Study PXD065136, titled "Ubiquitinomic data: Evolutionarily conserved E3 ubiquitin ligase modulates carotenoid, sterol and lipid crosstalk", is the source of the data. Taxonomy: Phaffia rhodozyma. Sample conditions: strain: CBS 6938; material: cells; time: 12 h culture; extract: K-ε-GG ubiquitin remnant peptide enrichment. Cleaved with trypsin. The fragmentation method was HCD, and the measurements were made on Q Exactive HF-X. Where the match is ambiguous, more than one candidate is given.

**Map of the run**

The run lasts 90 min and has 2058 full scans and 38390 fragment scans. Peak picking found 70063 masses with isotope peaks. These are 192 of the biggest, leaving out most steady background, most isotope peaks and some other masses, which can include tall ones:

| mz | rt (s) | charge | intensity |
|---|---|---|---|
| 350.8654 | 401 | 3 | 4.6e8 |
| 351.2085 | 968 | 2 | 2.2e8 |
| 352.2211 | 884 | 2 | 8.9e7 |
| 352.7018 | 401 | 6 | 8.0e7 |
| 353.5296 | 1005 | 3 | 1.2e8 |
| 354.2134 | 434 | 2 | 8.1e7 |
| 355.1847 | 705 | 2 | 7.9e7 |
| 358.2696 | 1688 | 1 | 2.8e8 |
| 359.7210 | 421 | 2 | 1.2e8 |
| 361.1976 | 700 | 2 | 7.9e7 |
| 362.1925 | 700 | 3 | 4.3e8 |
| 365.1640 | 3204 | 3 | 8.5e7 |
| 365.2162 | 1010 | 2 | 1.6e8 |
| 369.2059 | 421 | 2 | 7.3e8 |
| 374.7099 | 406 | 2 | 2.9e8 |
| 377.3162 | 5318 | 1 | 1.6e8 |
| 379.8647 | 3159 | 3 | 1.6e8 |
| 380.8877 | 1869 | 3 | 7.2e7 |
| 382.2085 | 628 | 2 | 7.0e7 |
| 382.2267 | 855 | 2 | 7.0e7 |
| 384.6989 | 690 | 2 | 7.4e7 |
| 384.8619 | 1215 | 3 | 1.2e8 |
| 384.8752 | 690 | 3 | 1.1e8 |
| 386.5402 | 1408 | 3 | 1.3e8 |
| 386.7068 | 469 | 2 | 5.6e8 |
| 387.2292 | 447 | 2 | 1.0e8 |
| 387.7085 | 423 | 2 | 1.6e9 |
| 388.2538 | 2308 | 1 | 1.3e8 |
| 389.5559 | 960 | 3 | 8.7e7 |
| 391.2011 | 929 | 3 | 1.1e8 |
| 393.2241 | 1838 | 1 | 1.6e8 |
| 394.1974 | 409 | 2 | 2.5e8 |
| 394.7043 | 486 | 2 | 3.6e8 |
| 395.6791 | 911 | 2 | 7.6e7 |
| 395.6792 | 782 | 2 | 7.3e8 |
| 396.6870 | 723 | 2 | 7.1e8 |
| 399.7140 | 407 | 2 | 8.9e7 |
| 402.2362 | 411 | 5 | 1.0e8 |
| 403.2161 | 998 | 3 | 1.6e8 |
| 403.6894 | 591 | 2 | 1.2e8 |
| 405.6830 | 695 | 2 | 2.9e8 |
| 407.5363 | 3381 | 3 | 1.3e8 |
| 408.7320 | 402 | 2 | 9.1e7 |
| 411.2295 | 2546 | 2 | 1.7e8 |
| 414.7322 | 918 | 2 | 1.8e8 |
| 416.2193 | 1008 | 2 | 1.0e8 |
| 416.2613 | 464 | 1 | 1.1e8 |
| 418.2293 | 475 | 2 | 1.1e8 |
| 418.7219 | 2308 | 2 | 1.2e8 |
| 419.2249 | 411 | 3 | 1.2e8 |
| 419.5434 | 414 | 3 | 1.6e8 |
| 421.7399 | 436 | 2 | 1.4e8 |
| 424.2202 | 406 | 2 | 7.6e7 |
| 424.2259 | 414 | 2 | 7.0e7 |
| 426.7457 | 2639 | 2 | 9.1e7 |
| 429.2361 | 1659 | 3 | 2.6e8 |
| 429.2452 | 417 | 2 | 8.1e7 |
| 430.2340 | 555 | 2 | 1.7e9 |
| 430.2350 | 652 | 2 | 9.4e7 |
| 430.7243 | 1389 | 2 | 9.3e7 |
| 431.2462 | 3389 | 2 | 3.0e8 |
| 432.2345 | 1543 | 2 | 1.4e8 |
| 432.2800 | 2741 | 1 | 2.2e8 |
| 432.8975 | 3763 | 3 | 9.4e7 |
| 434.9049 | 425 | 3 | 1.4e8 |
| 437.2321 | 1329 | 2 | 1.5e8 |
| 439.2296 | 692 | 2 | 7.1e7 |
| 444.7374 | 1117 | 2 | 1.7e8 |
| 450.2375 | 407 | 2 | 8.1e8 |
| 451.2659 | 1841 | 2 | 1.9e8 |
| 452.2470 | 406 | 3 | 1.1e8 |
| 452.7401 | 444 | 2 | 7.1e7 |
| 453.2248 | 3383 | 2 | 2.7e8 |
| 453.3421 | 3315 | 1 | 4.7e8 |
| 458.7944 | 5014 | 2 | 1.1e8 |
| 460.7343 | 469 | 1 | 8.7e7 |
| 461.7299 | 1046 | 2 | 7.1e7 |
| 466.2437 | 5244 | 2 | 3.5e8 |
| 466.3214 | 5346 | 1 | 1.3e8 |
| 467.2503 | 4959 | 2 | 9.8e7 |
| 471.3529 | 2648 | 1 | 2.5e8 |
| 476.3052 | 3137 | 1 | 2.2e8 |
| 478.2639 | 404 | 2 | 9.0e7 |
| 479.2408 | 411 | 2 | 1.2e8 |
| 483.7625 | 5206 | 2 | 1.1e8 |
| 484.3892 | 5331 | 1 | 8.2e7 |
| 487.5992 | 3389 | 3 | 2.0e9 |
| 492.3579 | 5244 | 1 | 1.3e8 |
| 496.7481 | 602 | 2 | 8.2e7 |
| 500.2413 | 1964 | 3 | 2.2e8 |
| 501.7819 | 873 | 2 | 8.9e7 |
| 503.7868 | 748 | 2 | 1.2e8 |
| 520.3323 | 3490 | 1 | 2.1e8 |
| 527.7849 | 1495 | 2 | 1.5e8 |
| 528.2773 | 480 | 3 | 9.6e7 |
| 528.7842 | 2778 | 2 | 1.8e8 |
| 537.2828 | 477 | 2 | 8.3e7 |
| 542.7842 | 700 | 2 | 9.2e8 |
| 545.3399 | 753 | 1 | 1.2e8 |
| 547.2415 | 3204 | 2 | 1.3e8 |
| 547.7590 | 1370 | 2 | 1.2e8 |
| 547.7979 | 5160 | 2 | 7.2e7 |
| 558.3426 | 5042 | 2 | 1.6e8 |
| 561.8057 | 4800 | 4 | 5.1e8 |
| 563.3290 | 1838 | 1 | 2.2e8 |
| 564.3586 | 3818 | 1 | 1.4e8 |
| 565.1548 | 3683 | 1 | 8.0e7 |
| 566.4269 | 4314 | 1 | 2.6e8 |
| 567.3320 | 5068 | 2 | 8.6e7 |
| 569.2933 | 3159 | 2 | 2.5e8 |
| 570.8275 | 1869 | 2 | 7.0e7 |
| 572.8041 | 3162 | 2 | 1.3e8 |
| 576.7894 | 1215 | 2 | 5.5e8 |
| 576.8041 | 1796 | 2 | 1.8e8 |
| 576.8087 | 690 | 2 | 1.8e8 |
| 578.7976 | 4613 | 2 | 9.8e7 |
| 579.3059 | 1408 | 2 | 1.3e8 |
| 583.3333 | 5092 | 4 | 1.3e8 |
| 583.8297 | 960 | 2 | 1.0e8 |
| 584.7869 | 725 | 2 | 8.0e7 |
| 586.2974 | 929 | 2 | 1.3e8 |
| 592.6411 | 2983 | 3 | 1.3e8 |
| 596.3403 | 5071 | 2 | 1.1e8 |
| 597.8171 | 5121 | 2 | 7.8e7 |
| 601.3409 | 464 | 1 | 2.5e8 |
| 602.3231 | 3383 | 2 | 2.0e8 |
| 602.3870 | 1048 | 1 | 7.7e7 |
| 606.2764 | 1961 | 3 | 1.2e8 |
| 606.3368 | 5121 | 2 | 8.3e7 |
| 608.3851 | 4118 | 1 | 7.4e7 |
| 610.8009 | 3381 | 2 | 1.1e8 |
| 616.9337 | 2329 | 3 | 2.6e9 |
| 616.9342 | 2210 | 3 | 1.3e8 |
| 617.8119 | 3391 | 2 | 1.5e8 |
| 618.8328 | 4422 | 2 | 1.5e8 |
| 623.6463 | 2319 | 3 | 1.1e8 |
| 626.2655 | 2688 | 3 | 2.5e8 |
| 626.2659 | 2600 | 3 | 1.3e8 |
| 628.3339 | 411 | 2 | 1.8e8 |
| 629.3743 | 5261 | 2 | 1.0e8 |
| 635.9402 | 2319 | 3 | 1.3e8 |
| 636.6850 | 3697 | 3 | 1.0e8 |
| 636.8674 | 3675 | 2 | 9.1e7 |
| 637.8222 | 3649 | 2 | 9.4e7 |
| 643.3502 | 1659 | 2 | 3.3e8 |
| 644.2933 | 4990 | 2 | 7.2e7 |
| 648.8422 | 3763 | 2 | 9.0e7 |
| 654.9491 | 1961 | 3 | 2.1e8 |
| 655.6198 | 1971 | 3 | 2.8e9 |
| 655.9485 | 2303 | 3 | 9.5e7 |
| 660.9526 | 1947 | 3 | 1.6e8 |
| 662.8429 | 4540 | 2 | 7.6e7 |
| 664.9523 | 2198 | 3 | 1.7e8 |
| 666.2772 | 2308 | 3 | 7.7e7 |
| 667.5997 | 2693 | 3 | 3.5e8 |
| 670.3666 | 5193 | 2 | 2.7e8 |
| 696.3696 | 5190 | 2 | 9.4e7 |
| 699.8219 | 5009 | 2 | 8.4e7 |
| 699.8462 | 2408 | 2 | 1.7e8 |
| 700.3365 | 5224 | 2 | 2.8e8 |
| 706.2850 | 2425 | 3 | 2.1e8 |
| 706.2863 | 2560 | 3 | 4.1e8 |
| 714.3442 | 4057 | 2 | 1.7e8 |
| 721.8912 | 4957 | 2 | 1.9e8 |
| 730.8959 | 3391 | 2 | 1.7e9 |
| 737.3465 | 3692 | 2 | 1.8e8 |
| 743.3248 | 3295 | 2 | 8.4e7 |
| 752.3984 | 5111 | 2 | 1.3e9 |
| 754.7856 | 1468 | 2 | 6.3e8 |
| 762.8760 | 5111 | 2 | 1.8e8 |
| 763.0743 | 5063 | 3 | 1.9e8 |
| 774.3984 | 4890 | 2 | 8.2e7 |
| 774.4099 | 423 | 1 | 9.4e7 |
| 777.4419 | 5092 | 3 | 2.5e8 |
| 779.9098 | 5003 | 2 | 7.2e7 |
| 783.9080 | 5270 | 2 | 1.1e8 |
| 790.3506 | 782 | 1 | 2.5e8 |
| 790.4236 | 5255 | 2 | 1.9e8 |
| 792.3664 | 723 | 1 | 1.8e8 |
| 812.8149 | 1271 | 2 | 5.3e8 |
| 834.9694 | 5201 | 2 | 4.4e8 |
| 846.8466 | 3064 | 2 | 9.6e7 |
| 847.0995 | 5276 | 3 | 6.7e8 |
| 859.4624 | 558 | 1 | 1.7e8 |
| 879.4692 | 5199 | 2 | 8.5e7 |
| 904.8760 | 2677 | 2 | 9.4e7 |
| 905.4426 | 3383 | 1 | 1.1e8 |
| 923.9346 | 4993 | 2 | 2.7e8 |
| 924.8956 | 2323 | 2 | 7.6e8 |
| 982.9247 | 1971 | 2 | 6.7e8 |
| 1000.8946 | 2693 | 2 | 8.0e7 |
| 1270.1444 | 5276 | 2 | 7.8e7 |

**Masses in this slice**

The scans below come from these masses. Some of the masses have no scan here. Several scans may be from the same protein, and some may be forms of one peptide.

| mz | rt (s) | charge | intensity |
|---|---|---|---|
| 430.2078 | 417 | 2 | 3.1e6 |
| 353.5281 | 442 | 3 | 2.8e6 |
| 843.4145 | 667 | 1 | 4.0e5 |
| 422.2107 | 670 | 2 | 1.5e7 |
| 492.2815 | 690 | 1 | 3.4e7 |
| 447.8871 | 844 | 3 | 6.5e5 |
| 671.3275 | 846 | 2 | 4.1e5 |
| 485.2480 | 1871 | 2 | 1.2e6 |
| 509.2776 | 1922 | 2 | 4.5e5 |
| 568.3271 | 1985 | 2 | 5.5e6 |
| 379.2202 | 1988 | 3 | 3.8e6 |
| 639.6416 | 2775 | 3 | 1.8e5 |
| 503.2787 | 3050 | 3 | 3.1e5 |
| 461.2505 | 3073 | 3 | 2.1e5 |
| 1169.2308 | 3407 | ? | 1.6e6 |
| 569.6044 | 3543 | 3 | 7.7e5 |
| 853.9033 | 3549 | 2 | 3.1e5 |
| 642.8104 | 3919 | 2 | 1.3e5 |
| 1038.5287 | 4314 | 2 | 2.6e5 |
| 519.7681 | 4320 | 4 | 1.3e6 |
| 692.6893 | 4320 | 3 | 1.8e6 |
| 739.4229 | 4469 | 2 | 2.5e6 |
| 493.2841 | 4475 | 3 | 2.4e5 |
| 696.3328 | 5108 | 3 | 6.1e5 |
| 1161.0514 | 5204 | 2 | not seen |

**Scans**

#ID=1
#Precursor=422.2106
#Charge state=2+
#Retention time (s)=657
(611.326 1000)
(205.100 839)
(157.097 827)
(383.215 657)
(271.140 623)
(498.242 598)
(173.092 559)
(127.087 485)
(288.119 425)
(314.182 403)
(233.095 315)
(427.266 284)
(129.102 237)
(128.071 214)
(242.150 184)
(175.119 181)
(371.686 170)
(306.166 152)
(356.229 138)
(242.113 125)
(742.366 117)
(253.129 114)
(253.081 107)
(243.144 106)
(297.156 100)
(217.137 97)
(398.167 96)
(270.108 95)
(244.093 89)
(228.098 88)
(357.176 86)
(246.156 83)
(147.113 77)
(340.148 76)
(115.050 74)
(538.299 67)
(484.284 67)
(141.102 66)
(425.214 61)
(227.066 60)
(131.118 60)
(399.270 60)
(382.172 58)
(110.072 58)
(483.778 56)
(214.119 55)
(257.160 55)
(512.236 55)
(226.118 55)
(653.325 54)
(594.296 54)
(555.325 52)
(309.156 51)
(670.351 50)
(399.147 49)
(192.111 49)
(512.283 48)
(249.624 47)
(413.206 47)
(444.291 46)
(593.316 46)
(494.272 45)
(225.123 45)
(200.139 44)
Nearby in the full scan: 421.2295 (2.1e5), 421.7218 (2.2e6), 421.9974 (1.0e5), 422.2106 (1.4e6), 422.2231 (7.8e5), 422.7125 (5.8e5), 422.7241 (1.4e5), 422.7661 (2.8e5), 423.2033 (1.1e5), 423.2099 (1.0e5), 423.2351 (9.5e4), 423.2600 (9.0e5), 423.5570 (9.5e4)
Peak identities:
- imm(H), 110.072
- y1, 175.119
- a2, 205.100
- b2, 233.095
- y2, 246.156
- y4 2+, 249.624
- y5 2+, 306.166
- y6 2+, 371.686
- y3, 383.215
- p-H2O 2+, 413.206
- y4, 498.242
- y5-H2O, 593.316
- y5-NH3, 594.296
- y5, 611.326
- y6, 742.366
Peptide call: TMIDHAR, secure, 99%
Source protein: Proteasome subunit alpha type (A0A0F7SH94, Phaffia rhodozyma)

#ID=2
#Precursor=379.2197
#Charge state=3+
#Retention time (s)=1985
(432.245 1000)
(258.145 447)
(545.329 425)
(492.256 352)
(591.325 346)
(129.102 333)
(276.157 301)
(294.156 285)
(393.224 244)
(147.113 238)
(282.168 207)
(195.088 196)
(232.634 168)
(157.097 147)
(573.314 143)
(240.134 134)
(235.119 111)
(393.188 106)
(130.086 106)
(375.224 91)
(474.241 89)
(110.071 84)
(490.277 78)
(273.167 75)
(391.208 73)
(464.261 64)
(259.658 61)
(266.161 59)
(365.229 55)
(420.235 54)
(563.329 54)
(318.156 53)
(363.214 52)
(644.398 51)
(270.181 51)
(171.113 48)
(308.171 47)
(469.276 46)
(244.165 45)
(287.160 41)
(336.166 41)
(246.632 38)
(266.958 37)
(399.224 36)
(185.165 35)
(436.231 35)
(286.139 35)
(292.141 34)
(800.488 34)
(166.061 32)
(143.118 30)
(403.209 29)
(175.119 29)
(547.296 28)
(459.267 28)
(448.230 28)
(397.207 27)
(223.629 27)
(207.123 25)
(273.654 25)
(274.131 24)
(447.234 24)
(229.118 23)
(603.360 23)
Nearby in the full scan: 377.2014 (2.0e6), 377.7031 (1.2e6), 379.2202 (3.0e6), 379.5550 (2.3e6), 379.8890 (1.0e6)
Peak identities:
- imm(H), 110.071
- y1-H2O, 129.102
- y1-NH3, 130.086
- y1, 147.113
- int. GV, 157.097
- a2, 171.113
- int. HG, 195.088
- int. PH-CO, 207.123
- int. VE, 229.118
- int. PH, 235.119
- b5 2+, 246.632
- y2-H2O, 258.145
- int. VLG, 270.181
- y5 2+, 273.167
- y2, 276.157
- int. GVE, 286.139
- b6-H2O 2+, 287.160
- int. PHG, 292.141
- int. HGV, 294.156
- a3, 308.171
- b3-H2O, 318.156
- b3, 336.166
- y3, 375.224
- int. PHGV, 391.208
- b4, 393.188
- int. HGVV, 393.224
- int. LGVE, 399.224
- y4, 432.245
- a5, 464.261
- y9 2+, 469.276
- b5-H2O, 474.241
- int. PHGVV, 490.277
- b5, 492.256
- y5, 545.329
- a6, 563.329
- b6-H2O, 573.314
- b6, 591.325
- int. PHGVVL, 603.360
- y6, 644.398
- y8, 800.488
Peptide call: TPHGVVLGVEK, secure, 99%
Source protein: Proteasome subunit alpha type (A0A0F7SH94, Phaffia rhodozyma)

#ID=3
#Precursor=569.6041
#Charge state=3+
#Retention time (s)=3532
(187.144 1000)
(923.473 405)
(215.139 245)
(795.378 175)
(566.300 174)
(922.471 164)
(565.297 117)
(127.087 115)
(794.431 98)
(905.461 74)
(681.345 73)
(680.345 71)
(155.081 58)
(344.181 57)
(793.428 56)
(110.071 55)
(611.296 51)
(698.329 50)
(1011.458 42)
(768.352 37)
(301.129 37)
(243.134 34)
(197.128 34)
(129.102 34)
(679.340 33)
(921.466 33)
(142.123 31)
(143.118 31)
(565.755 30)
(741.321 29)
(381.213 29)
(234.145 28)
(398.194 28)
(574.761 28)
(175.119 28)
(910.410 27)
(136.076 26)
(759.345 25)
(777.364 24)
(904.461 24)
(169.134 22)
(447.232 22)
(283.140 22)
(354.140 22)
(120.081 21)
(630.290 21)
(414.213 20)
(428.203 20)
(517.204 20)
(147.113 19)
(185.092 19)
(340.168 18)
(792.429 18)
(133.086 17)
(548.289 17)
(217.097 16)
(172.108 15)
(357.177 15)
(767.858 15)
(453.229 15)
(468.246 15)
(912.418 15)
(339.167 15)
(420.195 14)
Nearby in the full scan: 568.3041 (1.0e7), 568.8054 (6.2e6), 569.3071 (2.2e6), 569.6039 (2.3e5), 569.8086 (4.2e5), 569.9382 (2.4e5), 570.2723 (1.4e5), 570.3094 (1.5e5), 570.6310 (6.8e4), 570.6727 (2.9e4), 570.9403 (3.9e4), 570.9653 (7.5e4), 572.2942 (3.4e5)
Peak identities:
- imm(H), 110.071
- imm(F), 120.081
- a2, 127.087
- imm(Y), 136.076
- b2, 155.081
- y1, 175.119
- b3, 283.140
- int. HTD, 354.140
- y7 2+, 398.194
- int. LYH, 414.213
- y3, 453.229
- int. YHTD, 517.204
- y10-H2O 2+, 565.755
- y10 2+, 574.761
- y5, 611.296
- y6, 698.329
- y13-H2O 2+, 767.858
- y13-NH3 2+, 768.352
- y7-H2O, 777.364
- y7, 795.378
- y8, 910.410
- b8, 912.418
- y9, 1011.458
Peptide call: GPQLYHTDPSGTFMR, secure, 99%
Source protein: Proteasome subunit alpha type (A0A0F7SH94, Phaffia rhodozyma)
Looks chimeric with: TIELNPSFSK, charge 2, m/z 568.30; its peaks: y1 147.113, b2 215.139, y2 234.145, b3 344.181, y3 381.213, y4 468.246, y5 565.297, y6 679.340, y7 792.429, y8 921.466

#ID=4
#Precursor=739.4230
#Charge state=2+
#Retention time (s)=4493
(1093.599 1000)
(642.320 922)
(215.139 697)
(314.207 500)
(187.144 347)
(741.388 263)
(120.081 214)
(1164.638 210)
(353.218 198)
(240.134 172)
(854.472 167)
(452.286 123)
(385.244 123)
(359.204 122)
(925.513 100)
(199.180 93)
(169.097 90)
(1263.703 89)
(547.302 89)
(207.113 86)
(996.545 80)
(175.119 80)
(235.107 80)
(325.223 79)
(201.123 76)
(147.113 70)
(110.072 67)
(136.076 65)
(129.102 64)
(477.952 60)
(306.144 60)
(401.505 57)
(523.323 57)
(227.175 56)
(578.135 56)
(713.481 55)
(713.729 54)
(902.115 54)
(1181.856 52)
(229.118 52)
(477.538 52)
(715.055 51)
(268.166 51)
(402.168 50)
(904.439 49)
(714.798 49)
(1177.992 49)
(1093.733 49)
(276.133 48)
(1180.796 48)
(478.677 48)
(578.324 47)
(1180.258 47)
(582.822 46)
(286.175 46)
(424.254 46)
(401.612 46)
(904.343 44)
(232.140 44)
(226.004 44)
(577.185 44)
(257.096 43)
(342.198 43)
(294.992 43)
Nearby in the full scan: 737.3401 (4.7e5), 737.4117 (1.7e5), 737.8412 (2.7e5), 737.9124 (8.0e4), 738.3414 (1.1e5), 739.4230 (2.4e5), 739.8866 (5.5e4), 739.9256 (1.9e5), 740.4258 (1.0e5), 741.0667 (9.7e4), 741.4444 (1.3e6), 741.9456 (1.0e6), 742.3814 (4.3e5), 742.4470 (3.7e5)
Peak identities:
- int. AP, 169.097
- y1, 175.119
- a2, 187.144
- b2, 215.139
- int. APA, 240.134
- int. VAP, 268.166
- b3, 314.207
- int. PAAL, 353.218
- y3, 359.204
- b4, 385.244
- int. PAALV, 452.286
- y11 2+, 547.302
- y12 2+, 582.822
- y6, 642.320
- y7, 741.388
- y8, 854.472
- y9, 925.513
- y10, 996.545
- y11, 1093.599
- y12, 1164.638
- y13, 1263.703
Peptide call: TLVAPAALVPGEPSR, secure, 99%
Source protein: Phosphatidate cytidylyltransferase, mitochondrial (A0A0F7SSZ8, Phaffia rhodozyma)

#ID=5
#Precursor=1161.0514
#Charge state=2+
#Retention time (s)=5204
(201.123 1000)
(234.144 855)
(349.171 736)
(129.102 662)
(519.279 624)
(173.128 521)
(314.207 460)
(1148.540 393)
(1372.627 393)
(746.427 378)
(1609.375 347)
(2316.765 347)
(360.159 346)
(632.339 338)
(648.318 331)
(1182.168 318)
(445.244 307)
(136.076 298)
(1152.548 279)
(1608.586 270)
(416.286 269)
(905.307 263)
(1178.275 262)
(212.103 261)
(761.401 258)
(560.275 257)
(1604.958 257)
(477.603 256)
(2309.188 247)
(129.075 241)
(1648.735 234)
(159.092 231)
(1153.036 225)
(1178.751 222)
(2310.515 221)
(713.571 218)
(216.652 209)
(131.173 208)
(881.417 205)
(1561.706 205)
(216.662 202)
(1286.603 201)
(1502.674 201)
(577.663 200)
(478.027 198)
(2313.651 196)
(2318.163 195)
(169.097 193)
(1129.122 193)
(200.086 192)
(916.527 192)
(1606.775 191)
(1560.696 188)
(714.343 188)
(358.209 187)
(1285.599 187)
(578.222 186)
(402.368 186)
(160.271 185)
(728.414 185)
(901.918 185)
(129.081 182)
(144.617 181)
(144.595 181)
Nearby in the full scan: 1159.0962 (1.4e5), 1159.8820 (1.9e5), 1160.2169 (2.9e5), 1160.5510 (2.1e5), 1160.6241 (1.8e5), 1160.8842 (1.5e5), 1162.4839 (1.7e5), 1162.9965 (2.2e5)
Peak identities:
- y1-H2O, 129.102
- a2, 173.128
- b2, 201.123
- y2, 234.144
- b3, 314.207
- y3, 349.171
- int. LMD, 360.159
- b4, 445.244
- y5, 519.279
- b5, 560.275
- y6, 648.318
- y7, 761.401
- y16 2+, 881.417
- b16 2+, 901.918
- y11, 1148.540
- y12, 1285.599
- y12 13C, 1286.603
- y13, 1372.627
- b14, 1560.696
- b14 13C, 1561.706
- y15, 1648.735
Peptide call: TVLMDLFESHGNTDIEGIDSK, secure, 99%
Source protein: Hydroxymethylglutaryl-CoA synthase (HMGS, A0A0F7SNN4, Phaffia rhodozyma)

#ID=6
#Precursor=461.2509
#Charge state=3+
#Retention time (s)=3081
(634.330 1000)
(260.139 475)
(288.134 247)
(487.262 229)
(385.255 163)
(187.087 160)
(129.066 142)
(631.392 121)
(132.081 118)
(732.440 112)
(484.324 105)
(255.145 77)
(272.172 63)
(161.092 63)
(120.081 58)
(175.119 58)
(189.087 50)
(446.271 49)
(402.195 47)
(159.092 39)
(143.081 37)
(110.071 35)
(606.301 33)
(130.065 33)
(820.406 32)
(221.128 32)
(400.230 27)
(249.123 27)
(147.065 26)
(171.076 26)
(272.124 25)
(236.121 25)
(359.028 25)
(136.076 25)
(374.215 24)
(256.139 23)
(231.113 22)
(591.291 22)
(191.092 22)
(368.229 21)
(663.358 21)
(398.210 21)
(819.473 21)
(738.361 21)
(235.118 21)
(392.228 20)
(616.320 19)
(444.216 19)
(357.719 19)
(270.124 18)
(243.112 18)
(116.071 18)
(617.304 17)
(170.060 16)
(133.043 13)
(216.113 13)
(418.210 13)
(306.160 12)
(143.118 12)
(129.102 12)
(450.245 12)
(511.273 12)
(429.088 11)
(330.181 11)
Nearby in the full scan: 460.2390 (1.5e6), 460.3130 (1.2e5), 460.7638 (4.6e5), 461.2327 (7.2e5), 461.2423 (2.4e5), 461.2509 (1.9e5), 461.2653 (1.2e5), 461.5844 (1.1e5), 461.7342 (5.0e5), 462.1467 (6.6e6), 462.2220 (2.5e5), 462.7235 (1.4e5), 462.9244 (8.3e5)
Peak identities:
- imm(H), 110.071
- imm(C(cam)), 133.043
- y1, 175.119
- y4, 446.271
- b4, 450.245
- y5, 606.301
- b6, 663.358
Peptide call: LAHQVNLC(cam)SALR, probable, 90%
Source protein: Phosphatidate cytidylyltransferase, mitochondrial (A0A0F7SSZ8, Phaffia rhodozyma)
Looks chimeric with: TSTFVPLR, charge 2, m/z 460.76; its peaks: b2 189.087, y3 385.255, y4 484.324, y5 631.392, y6 732.440, y7 819.473

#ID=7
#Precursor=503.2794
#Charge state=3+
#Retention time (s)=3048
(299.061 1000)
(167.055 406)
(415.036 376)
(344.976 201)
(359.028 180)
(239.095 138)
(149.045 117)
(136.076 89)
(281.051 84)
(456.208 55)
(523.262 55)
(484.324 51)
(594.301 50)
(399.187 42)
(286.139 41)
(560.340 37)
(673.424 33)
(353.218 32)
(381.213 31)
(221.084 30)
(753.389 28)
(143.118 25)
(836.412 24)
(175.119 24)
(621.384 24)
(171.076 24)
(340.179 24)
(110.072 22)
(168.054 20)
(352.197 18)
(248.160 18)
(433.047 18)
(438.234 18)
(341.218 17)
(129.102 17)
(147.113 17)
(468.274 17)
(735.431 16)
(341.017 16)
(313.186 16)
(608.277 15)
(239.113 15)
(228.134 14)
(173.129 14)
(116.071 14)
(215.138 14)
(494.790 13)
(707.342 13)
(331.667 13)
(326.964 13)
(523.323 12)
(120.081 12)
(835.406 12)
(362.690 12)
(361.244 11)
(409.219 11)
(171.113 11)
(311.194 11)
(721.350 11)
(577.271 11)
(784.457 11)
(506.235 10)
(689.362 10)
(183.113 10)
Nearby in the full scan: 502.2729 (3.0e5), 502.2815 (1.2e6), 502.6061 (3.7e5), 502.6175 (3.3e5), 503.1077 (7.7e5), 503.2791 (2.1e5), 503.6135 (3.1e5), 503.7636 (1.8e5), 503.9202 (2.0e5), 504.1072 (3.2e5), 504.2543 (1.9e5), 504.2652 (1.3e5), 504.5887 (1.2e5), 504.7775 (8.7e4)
Peak identities:
- imm(H), 110.072
- y2-NH3 2+, 116.071
- y1-H2O, 129.102
- y1, 147.113
- b2, 228.134
- y2, 248.160
- y3, 361.244
- y5, 560.340
- b5, 608.277
- y6, 673.424
- y12-NH3 2+, 689.362
- b6, 707.342
- y7-NH3, 784.457
- b7, 835.406
Peptide call: LNEHNVQLAQLTK, probable, 90%
Source protein: Proteasome subunit alpha type (A0A0F7SH94, Phaffia rhodozyma)

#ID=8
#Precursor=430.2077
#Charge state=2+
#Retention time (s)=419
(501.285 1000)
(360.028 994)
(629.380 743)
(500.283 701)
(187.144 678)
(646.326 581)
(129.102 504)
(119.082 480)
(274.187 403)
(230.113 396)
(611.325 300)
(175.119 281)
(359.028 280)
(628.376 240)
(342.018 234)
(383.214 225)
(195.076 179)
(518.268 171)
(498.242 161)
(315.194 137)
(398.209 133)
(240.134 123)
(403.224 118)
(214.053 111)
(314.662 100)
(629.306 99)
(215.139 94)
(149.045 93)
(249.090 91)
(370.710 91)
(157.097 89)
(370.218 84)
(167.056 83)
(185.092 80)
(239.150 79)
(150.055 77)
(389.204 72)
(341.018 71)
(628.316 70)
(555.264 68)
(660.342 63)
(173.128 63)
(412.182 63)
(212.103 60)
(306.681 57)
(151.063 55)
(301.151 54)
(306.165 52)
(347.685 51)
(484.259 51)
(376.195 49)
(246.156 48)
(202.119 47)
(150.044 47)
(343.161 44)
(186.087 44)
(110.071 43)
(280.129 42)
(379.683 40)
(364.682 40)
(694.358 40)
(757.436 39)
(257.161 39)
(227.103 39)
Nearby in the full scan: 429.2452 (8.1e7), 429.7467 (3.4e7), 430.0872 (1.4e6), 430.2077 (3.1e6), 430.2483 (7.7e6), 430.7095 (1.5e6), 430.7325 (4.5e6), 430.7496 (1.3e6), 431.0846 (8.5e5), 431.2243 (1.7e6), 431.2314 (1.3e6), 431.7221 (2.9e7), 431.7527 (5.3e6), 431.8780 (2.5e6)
Relative to scan 1, the neutral mass is about 15.99 Da heavier. Recurring here: scan 1's y1, y2, y3, y4, y5 and y5 2+. Moved by the same mass, divided by the ion's charge: scan 1's b2 to 249.090, y6 2+ to 379.683.
Peak identities:
- imm(H), 110.071
- y1, 175.119
- b2-CH4SO, 185.092
- y2, 246.156
- b2, 249.090
- y5 2+, 306.165
- y6-CH4SO 2+, 347.685
- y6 2+, 379.683
- y3, 383.214
- p-CH4SO 2+, 398.209
- y4, 498.242
- y5, 611.325
- y6-CH4SO, 694.358
Peptide call: TM(ox)IDHAR, probable, 90%
Source protein: Proteasome subunit alpha type (A0A0F7SH94, Phaffia rhodozyma)

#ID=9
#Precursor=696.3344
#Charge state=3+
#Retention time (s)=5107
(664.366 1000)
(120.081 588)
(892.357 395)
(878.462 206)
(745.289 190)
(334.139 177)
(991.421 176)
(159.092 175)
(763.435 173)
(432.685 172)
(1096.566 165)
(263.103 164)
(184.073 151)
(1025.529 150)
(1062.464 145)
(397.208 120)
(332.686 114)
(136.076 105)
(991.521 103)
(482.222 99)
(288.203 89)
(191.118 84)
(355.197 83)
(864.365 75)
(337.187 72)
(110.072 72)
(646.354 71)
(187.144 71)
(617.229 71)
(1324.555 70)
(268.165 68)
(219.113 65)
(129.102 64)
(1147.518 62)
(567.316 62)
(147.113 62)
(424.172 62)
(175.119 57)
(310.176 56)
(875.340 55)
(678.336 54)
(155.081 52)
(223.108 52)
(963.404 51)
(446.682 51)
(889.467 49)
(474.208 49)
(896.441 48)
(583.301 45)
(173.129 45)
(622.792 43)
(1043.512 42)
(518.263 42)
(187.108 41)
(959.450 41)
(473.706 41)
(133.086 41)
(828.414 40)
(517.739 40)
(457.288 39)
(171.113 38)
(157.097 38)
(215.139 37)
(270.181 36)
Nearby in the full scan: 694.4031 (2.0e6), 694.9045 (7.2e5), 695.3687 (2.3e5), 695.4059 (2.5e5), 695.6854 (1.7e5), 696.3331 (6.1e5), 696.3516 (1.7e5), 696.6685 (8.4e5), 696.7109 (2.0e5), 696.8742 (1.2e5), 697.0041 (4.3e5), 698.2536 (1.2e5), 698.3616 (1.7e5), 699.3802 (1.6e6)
Peak identities:
- imm(H), 110.072
- imm(F), 120.081
- y1-H2O, 129.102
- imm(Y), 136.076
- y1, 147.113
- int. PG, 155.081
- int. VA, 171.113
- int. AF-CO, 191.118
- int. AF, 219.113
- a2, 223.108
- int. FD, 263.103
- int. PGL, 268.165
- y2, 310.176
- y6 2+, 332.686
- int. AFD, 334.139
- int. PGLS, 355.197
- y3, 397.208
- b7 2+, 446.682
- int. PGLSY, 518.263
- y5, 567.316
- b5, 617.229
- y6-H2O, 646.354
- y6, 664.366
- b6, 745.289
- y7, 763.435
- a7, 864.365
- y8, 878.462
- b7, 892.357
- b8, 991.421
- y9, 1025.529
- b9, 1062.464
- y10, 1096.566
- b11, 1324.555
Peptide call: SYNHDQFVAFDVPGLSYK, secure, 99%
Source protein: Phosphatidate cytidylyltransferase, mitochondrial (A0A0F7SSZ8, Phaffia rhodozyma)

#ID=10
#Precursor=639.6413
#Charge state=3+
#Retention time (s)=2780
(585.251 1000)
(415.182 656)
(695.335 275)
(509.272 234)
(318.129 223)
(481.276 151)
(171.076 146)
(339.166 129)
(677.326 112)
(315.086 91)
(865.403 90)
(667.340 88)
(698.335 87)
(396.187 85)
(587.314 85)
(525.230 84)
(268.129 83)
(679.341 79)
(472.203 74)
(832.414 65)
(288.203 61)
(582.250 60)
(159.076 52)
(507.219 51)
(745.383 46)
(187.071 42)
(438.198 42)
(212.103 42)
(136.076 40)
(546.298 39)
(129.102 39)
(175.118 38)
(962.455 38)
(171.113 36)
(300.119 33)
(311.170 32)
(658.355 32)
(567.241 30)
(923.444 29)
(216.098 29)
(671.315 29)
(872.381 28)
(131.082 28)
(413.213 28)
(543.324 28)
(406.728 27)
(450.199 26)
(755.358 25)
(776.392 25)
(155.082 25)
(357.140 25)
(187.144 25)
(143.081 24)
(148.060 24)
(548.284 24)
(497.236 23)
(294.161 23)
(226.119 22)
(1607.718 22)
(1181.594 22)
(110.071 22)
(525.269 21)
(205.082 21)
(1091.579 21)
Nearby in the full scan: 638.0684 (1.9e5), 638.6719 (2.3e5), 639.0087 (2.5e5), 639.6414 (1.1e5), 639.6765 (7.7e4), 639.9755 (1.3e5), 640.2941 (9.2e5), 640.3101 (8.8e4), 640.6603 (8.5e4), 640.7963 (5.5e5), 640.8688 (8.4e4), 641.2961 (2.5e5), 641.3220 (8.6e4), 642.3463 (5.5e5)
Peak identities:
- imm(H), 110.071
- y1, 175.118
- y2, 288.203
- y5 2+, 294.161
- y5, 587.314
- y6, 658.355
- b6, 671.315
- y7, 745.383
- y8, 832.414
Peptide call: FHDALSAQSQSSAPSDLR, probable, 90%
Source protein: Uncharacterized protein family UPF0405 (A0A0F7SLJ0, Phaffia rhodozyma)

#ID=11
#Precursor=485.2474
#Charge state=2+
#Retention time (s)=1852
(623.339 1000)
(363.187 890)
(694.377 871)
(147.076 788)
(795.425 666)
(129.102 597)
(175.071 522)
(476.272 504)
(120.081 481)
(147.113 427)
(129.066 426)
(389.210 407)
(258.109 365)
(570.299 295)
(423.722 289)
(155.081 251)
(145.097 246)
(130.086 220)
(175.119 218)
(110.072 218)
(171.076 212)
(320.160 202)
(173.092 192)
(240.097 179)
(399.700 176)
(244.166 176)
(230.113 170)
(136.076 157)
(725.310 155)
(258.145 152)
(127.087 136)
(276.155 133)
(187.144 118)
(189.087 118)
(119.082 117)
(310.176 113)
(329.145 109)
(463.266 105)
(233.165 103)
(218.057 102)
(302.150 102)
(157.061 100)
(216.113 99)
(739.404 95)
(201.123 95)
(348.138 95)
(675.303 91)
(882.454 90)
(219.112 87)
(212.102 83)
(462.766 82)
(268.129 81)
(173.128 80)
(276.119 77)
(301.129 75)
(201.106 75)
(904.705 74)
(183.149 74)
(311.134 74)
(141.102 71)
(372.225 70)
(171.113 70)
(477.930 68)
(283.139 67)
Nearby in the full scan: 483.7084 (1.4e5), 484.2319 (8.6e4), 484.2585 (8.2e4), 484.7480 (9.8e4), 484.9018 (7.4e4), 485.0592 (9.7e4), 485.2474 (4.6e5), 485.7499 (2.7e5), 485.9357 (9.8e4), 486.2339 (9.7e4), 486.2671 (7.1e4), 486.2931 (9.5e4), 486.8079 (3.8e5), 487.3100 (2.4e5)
Peak identities:
- imm(F), 120.081
- y1-H2O, 129.102
- y1-NH3, 130.086
- int. TA-CO, 145.097
- a2, 147.076
- y1, 147.113
- int. TA-H2O, 155.081
- b2-H2O, 157.061
- int. ST-H2O, 171.076
- int. TA, 173.092
- int. IS-CO, 173.128
- b2, 175.071
- int. ST, 189.087
- int. IS, 201.123
- int. AF, 219.112
- b3-H2O, 258.109
- y2-H2O, 258.145
- b3, 276.119
- y2, 276.155
- int. TAF-H2O, 302.150
- int. TAF, 320.160
- b4-H2O, 329.145
- y3, 363.187
- y7-H2O 2+, 389.210
- y4, 476.272
- y5, 623.339
- y6, 694.377
- y7, 795.425
- y8, 882.454
Peptide call: SSTAFISEK, secure, 99%
Source protein: Hydroxymethylglutaryl-CoA synthase (HMGS, A0A0F7SNN4, Phaffia rhodozyma)

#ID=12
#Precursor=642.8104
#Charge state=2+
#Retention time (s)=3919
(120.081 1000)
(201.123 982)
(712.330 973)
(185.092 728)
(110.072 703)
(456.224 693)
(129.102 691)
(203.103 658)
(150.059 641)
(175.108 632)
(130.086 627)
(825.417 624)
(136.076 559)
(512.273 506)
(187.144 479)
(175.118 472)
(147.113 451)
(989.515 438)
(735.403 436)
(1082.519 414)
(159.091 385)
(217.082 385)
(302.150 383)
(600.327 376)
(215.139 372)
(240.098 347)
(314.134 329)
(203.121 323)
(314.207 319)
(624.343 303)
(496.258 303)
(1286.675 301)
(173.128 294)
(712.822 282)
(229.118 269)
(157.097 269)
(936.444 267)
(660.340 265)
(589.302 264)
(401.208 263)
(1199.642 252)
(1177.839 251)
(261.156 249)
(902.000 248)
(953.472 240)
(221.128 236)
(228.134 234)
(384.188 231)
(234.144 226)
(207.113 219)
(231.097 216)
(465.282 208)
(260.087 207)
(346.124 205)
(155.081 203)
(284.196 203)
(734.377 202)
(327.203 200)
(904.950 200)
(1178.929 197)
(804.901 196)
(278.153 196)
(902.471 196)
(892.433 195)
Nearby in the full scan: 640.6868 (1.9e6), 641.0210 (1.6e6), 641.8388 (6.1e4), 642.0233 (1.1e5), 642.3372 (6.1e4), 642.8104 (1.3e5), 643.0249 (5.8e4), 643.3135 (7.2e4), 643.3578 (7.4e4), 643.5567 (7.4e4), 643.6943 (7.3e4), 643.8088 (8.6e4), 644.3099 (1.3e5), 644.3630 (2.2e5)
Peak identities:
- imm(F), 120.081
- y1-H2O, 129.102
- y1-NH3, 130.086
- y1, 147.113
- a2, 175.108
- b2-H2O, 185.092
- b2, 203.103
- y2, 278.153
- b3-H2O, 314.134
- y4, 496.258
- y6, 712.330
- y7, 825.417
- y8-NH3, 936.444
- y8, 953.472
- y9, 1082.519
Peptide call: TTEQLSEAFMK, secure, 99%
Source protein: Mitochondrial J-type chaperone (A0A0F7SV72, Phaffia rhodozyma)

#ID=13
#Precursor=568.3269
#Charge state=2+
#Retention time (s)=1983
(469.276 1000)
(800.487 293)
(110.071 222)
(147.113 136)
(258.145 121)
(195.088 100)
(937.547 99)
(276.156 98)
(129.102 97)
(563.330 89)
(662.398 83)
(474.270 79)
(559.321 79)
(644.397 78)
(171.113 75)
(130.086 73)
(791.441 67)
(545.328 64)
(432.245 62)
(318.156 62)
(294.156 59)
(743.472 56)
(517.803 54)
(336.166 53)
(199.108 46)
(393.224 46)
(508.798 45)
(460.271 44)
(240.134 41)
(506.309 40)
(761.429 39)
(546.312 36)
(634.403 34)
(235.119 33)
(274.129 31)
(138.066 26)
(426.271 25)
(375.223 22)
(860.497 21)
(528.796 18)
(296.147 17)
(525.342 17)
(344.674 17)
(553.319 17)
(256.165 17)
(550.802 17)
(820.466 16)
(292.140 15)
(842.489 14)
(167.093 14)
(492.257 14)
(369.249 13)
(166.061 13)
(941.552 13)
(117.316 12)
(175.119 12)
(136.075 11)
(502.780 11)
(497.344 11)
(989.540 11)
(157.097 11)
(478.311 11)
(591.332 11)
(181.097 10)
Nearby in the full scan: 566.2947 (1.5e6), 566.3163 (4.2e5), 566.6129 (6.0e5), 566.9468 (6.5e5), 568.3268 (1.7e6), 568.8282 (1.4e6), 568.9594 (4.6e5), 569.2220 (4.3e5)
Same neutral mass as scan 2, in a different charge state and at about the same time. Recurring here: that scan's y1, y2, y3, y4, y5, y6, y8 and y9 2+.
Peak identities:
- imm(H), 110.071
- y1-H2O, 129.102
- y1-NH3, 130.086
- y1, 147.113
- int. GV, 157.097
- int. HG-CO, 167.093
- a2, 171.113
- b2-H2O, 181.097
- int. HG, 195.088
- b2, 199.108
- int. PH, 235.119
- int. GVV, 256.165
- y2-H2O, 258.145
- y2, 276.156
- int. PHG, 292.140
- int. HGV, 294.156
- b3-H2O, 318.156
- b3, 336.166
- int. GVVL, 369.249
- y3, 375.223
- int. HGVV, 393.224
- y4, 432.245
- y9-H2O 2+, 460.271
- y9 2+, 469.276
- b5, 492.257
- y10-H2O 2+, 508.798
- y10 2+, 517.803
- y5, 545.328
- p-H2O 2+, 559.321
- y6, 644.397
- y7, 743.472
- b8, 761.429
- y8, 800.487
- b9-H2O, 842.489
- b9, 860.497
- y9, 937.547
- b10, 989.540
Peptide call: TPHGVVLGVEK, secure, 99%
Source protein: Proteasome subunit alpha type (A0A0F7SH94, Phaffia rhodozyma)

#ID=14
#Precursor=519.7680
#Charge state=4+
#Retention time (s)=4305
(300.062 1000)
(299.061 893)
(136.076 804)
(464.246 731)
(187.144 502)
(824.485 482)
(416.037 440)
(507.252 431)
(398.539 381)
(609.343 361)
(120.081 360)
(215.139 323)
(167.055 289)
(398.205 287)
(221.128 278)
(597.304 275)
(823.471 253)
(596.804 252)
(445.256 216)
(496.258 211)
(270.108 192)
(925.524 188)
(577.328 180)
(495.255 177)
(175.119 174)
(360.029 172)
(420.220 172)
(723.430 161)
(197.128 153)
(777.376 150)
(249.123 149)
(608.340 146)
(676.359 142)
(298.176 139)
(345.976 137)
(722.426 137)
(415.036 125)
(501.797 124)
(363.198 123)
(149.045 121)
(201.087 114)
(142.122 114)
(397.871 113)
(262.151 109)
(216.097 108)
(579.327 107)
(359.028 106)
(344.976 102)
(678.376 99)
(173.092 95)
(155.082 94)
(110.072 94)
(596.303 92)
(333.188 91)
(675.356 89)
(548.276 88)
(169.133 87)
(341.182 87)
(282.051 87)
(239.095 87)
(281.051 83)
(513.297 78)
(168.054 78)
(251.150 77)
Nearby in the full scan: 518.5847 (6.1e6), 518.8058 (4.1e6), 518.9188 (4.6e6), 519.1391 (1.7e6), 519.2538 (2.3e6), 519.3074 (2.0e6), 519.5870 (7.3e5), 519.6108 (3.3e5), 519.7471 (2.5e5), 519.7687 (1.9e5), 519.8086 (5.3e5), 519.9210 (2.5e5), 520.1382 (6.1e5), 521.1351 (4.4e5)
Peak identities:
- imm(H), 110.072
- imm(F), 120.081
- y1, 175.119
- a2, 221.128
- b2, 249.123
- y3, 333.188
- y4, 420.220
- y5, 507.252
- y8-NH3, 777.376
Peptide call: TFLTPHLHFTSSSISSSAR, probable, 90%
Source protein: Uncharacterized protein family UPF0405 (A0A0F7SLJ0, Phaffia rhodozyma)

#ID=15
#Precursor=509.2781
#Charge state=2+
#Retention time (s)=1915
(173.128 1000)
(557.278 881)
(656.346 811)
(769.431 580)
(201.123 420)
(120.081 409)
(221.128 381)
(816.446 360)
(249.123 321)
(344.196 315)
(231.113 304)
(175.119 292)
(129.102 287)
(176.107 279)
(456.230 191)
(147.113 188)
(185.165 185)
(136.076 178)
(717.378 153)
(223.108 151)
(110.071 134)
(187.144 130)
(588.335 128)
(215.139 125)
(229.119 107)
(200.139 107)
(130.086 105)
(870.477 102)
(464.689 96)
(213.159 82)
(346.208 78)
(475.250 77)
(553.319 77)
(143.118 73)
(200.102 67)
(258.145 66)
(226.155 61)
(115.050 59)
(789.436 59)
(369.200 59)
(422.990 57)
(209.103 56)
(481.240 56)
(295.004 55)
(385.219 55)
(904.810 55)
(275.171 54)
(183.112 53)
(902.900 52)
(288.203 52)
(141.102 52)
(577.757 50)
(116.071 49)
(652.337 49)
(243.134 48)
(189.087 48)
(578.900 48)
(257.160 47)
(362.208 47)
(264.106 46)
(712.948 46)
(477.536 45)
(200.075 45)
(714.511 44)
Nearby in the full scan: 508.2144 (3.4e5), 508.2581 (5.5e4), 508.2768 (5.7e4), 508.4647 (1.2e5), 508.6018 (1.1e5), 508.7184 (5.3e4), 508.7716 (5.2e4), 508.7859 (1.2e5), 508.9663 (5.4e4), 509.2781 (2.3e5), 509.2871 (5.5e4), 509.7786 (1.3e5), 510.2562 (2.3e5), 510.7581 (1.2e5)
Peak identities:
- imm(H), 110.071
- imm(F), 120.081
- y1, 175.119
- int. IV-CO, 185.165
- int. TI-CO, 187.144
- int. TS, 189.087
- int. IV, 213.159
- int. TI, 215.139
- a2, 221.128
- b2-H2O, 231.113
- b2, 249.123
- b3-H2O, 344.196
- b3, 362.208
- y3, 369.200
- y7 2+, 385.219
- y4, 456.230
- y5, 557.278
- y6, 656.346
- y7, 769.431
- y8, 870.477
Peptide call: FTIVTSGHR, secure, 99%
Source protein: Phosphatidate cytidylyltransferase, mitochondrial (A0A0F7SSZ8, Phaffia rhodozyma)
Looks chimeric with: TVVEIEAQK, charge 2, m/z 508.79; its peaks: y1 147.113, b2 201.123, y2 275.171, y3 346.208, y4 475.250, y5 588.335, y6 717.378, y7 816.446

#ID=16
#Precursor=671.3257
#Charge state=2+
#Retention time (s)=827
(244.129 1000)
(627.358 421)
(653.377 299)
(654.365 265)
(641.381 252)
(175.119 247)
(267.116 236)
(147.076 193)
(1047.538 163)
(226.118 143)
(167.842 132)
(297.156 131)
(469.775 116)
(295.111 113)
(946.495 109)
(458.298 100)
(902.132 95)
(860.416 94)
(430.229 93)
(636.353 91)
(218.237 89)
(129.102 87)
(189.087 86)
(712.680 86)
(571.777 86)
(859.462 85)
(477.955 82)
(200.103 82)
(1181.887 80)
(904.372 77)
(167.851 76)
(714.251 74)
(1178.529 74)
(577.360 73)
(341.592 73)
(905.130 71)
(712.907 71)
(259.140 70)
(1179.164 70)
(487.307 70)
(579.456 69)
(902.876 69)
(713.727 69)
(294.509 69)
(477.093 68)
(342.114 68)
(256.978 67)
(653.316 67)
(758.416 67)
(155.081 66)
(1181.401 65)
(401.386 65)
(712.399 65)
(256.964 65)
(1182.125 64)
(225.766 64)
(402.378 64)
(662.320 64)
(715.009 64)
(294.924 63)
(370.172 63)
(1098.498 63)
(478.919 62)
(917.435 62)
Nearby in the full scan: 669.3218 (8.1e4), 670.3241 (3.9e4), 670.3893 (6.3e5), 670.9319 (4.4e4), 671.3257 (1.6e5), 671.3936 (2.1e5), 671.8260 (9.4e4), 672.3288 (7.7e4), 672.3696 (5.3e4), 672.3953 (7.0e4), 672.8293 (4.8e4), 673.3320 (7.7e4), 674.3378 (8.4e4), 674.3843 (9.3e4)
Peak identities:
- y1-H2O, 129.102
- a2, 267.116
- b2, 295.111
- y7 2+, 430.229
- p-H2O 2+, 662.320
- y6, 758.416
- y7, 859.462
- y8, 946.495
- y9, 1047.538
- b9, 1098.498
Peptide call: MYTSTTEQRPK, probable, 90%
Source protein: Hydroxymethylglutaryl-CoA synthase (HMGS, A0A0F7SNN4, Phaffia rhodozyma)

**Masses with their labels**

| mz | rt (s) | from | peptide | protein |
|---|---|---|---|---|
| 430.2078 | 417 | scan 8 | TM(ox)IDHAR | Proteasome subunit alpha type (A0A0F7SH94) |
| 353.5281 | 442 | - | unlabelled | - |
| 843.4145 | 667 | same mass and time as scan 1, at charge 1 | TMIDHAR | Proteasome subunit alpha type (A0A0F7SH94) |
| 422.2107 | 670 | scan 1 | TMIDHAR | Proteasome subunit alpha type (A0A0F7SH94) |
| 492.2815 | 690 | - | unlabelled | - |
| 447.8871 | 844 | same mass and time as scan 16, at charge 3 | MYTSTTEQRPK | HMGS |
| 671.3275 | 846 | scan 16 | MYTSTTEQRPK | HMGS |
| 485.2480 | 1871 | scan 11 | SSTAFISEK | HMGS |
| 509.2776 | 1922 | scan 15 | FTIVTSGHR | Phosphatidate cytidylyltransferase, mitochondrial (A0A0F7SSZ8) |
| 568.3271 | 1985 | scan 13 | TPHGVVLGVEK | Proteasome subunit alpha type (A0A0F7SH94) |
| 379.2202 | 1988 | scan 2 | TPHGVVLGVEK | Proteasome subunit alpha type (A0A0F7SH94) |
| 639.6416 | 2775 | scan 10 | FHDALSAQSQSSAPSDLR | Uncharacterized protein family UPF0405 (A0A0F7SLJ0) |
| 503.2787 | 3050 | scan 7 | LNEHNVQLAQLTK | Proteasome subunit alpha type (A0A0F7SH94) |
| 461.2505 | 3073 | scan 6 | LAHQVNLC(cam)SALR | Phosphatidate cytidylyltransferase, mitochondrial (A0A0F7SSZ8) |
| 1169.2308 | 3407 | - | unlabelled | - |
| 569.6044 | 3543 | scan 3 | GPQLYHTDPSGTFMR | Proteasome subunit alpha type (A0A0F7SH94) |
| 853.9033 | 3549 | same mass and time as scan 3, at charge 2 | GPQLYHTDPSGTFMR | Proteasome subunit alpha type (A0A0F7SH94) |
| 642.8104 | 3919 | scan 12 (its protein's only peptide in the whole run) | TTEQLSEAFMK | Mitochondrial J-type chaperone (A0A0F7SV72) (rests on one peptide) |
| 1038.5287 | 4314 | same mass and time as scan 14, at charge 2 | TFLTPHLHFTSSSISSSAR | Uncharacterized protein family UPF0405 (A0A0F7SLJ0) |
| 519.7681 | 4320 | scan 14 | TFLTPHLHFTSSSISSSAR | Uncharacterized protein family UPF0405 (A0A0F7SLJ0) |
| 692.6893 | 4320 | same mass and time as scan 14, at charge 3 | TFLTPHLHFTSSSISSSAR | Uncharacterized protein family UPF0405 (A0A0F7SLJ0) |
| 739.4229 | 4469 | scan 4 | TLVAPAALVPGEPSR | Phosphatidate cytidylyltransferase, mitochondrial (A0A0F7SSZ8) |
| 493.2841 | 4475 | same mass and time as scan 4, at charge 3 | TLVAPAALVPGEPSR | Phosphatidate cytidylyltransferase, mitochondrial (A0A0F7SSZ8) |
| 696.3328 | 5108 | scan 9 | SYNHDQFVAFDVPGLSYK | Phosphatidate cytidylyltransferase, mitochondrial (A0A0F7SSZ8) |
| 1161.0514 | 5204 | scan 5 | TVLMDLFESHGNTDIEGIDSK | HMGS |

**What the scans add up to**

- Scans 1, 2, 3, 7, 8 and 13: 4 peptides of Proteasome subunit alpha type (A0A0F7SH94, Phaffia rhodozyma). These scans cover residues 42-52, 87-93, 151-165 and 211-223 of its 242 residues.
- Scans 4, 6, 9 and 15: 4 peptides of Phosphatidate cytidylyltransferase, mitochondrial (A0A0F7SSZ8, Phaffia rhodozyma). These scans cover residues 58-90, 321-329 and 686-697 of its 898 residues.
- Scans 5, 11 and 16: 3 peptides of Hydroxymethylglutaryl-CoA synthase (HMGS, A0A0F7SNN4, Phaffia rhodozyma). These scans cover residues 1-11, 102-122 and 392-400 of its 467 residues.
- Scans 10 and 14: 2 peptides of Uncharacterized protein family UPF0405 (A0A0F7SLJ0, Phaffia rhodozyma). These scans cover residues 2-20 and 88-105 of its 263 residues.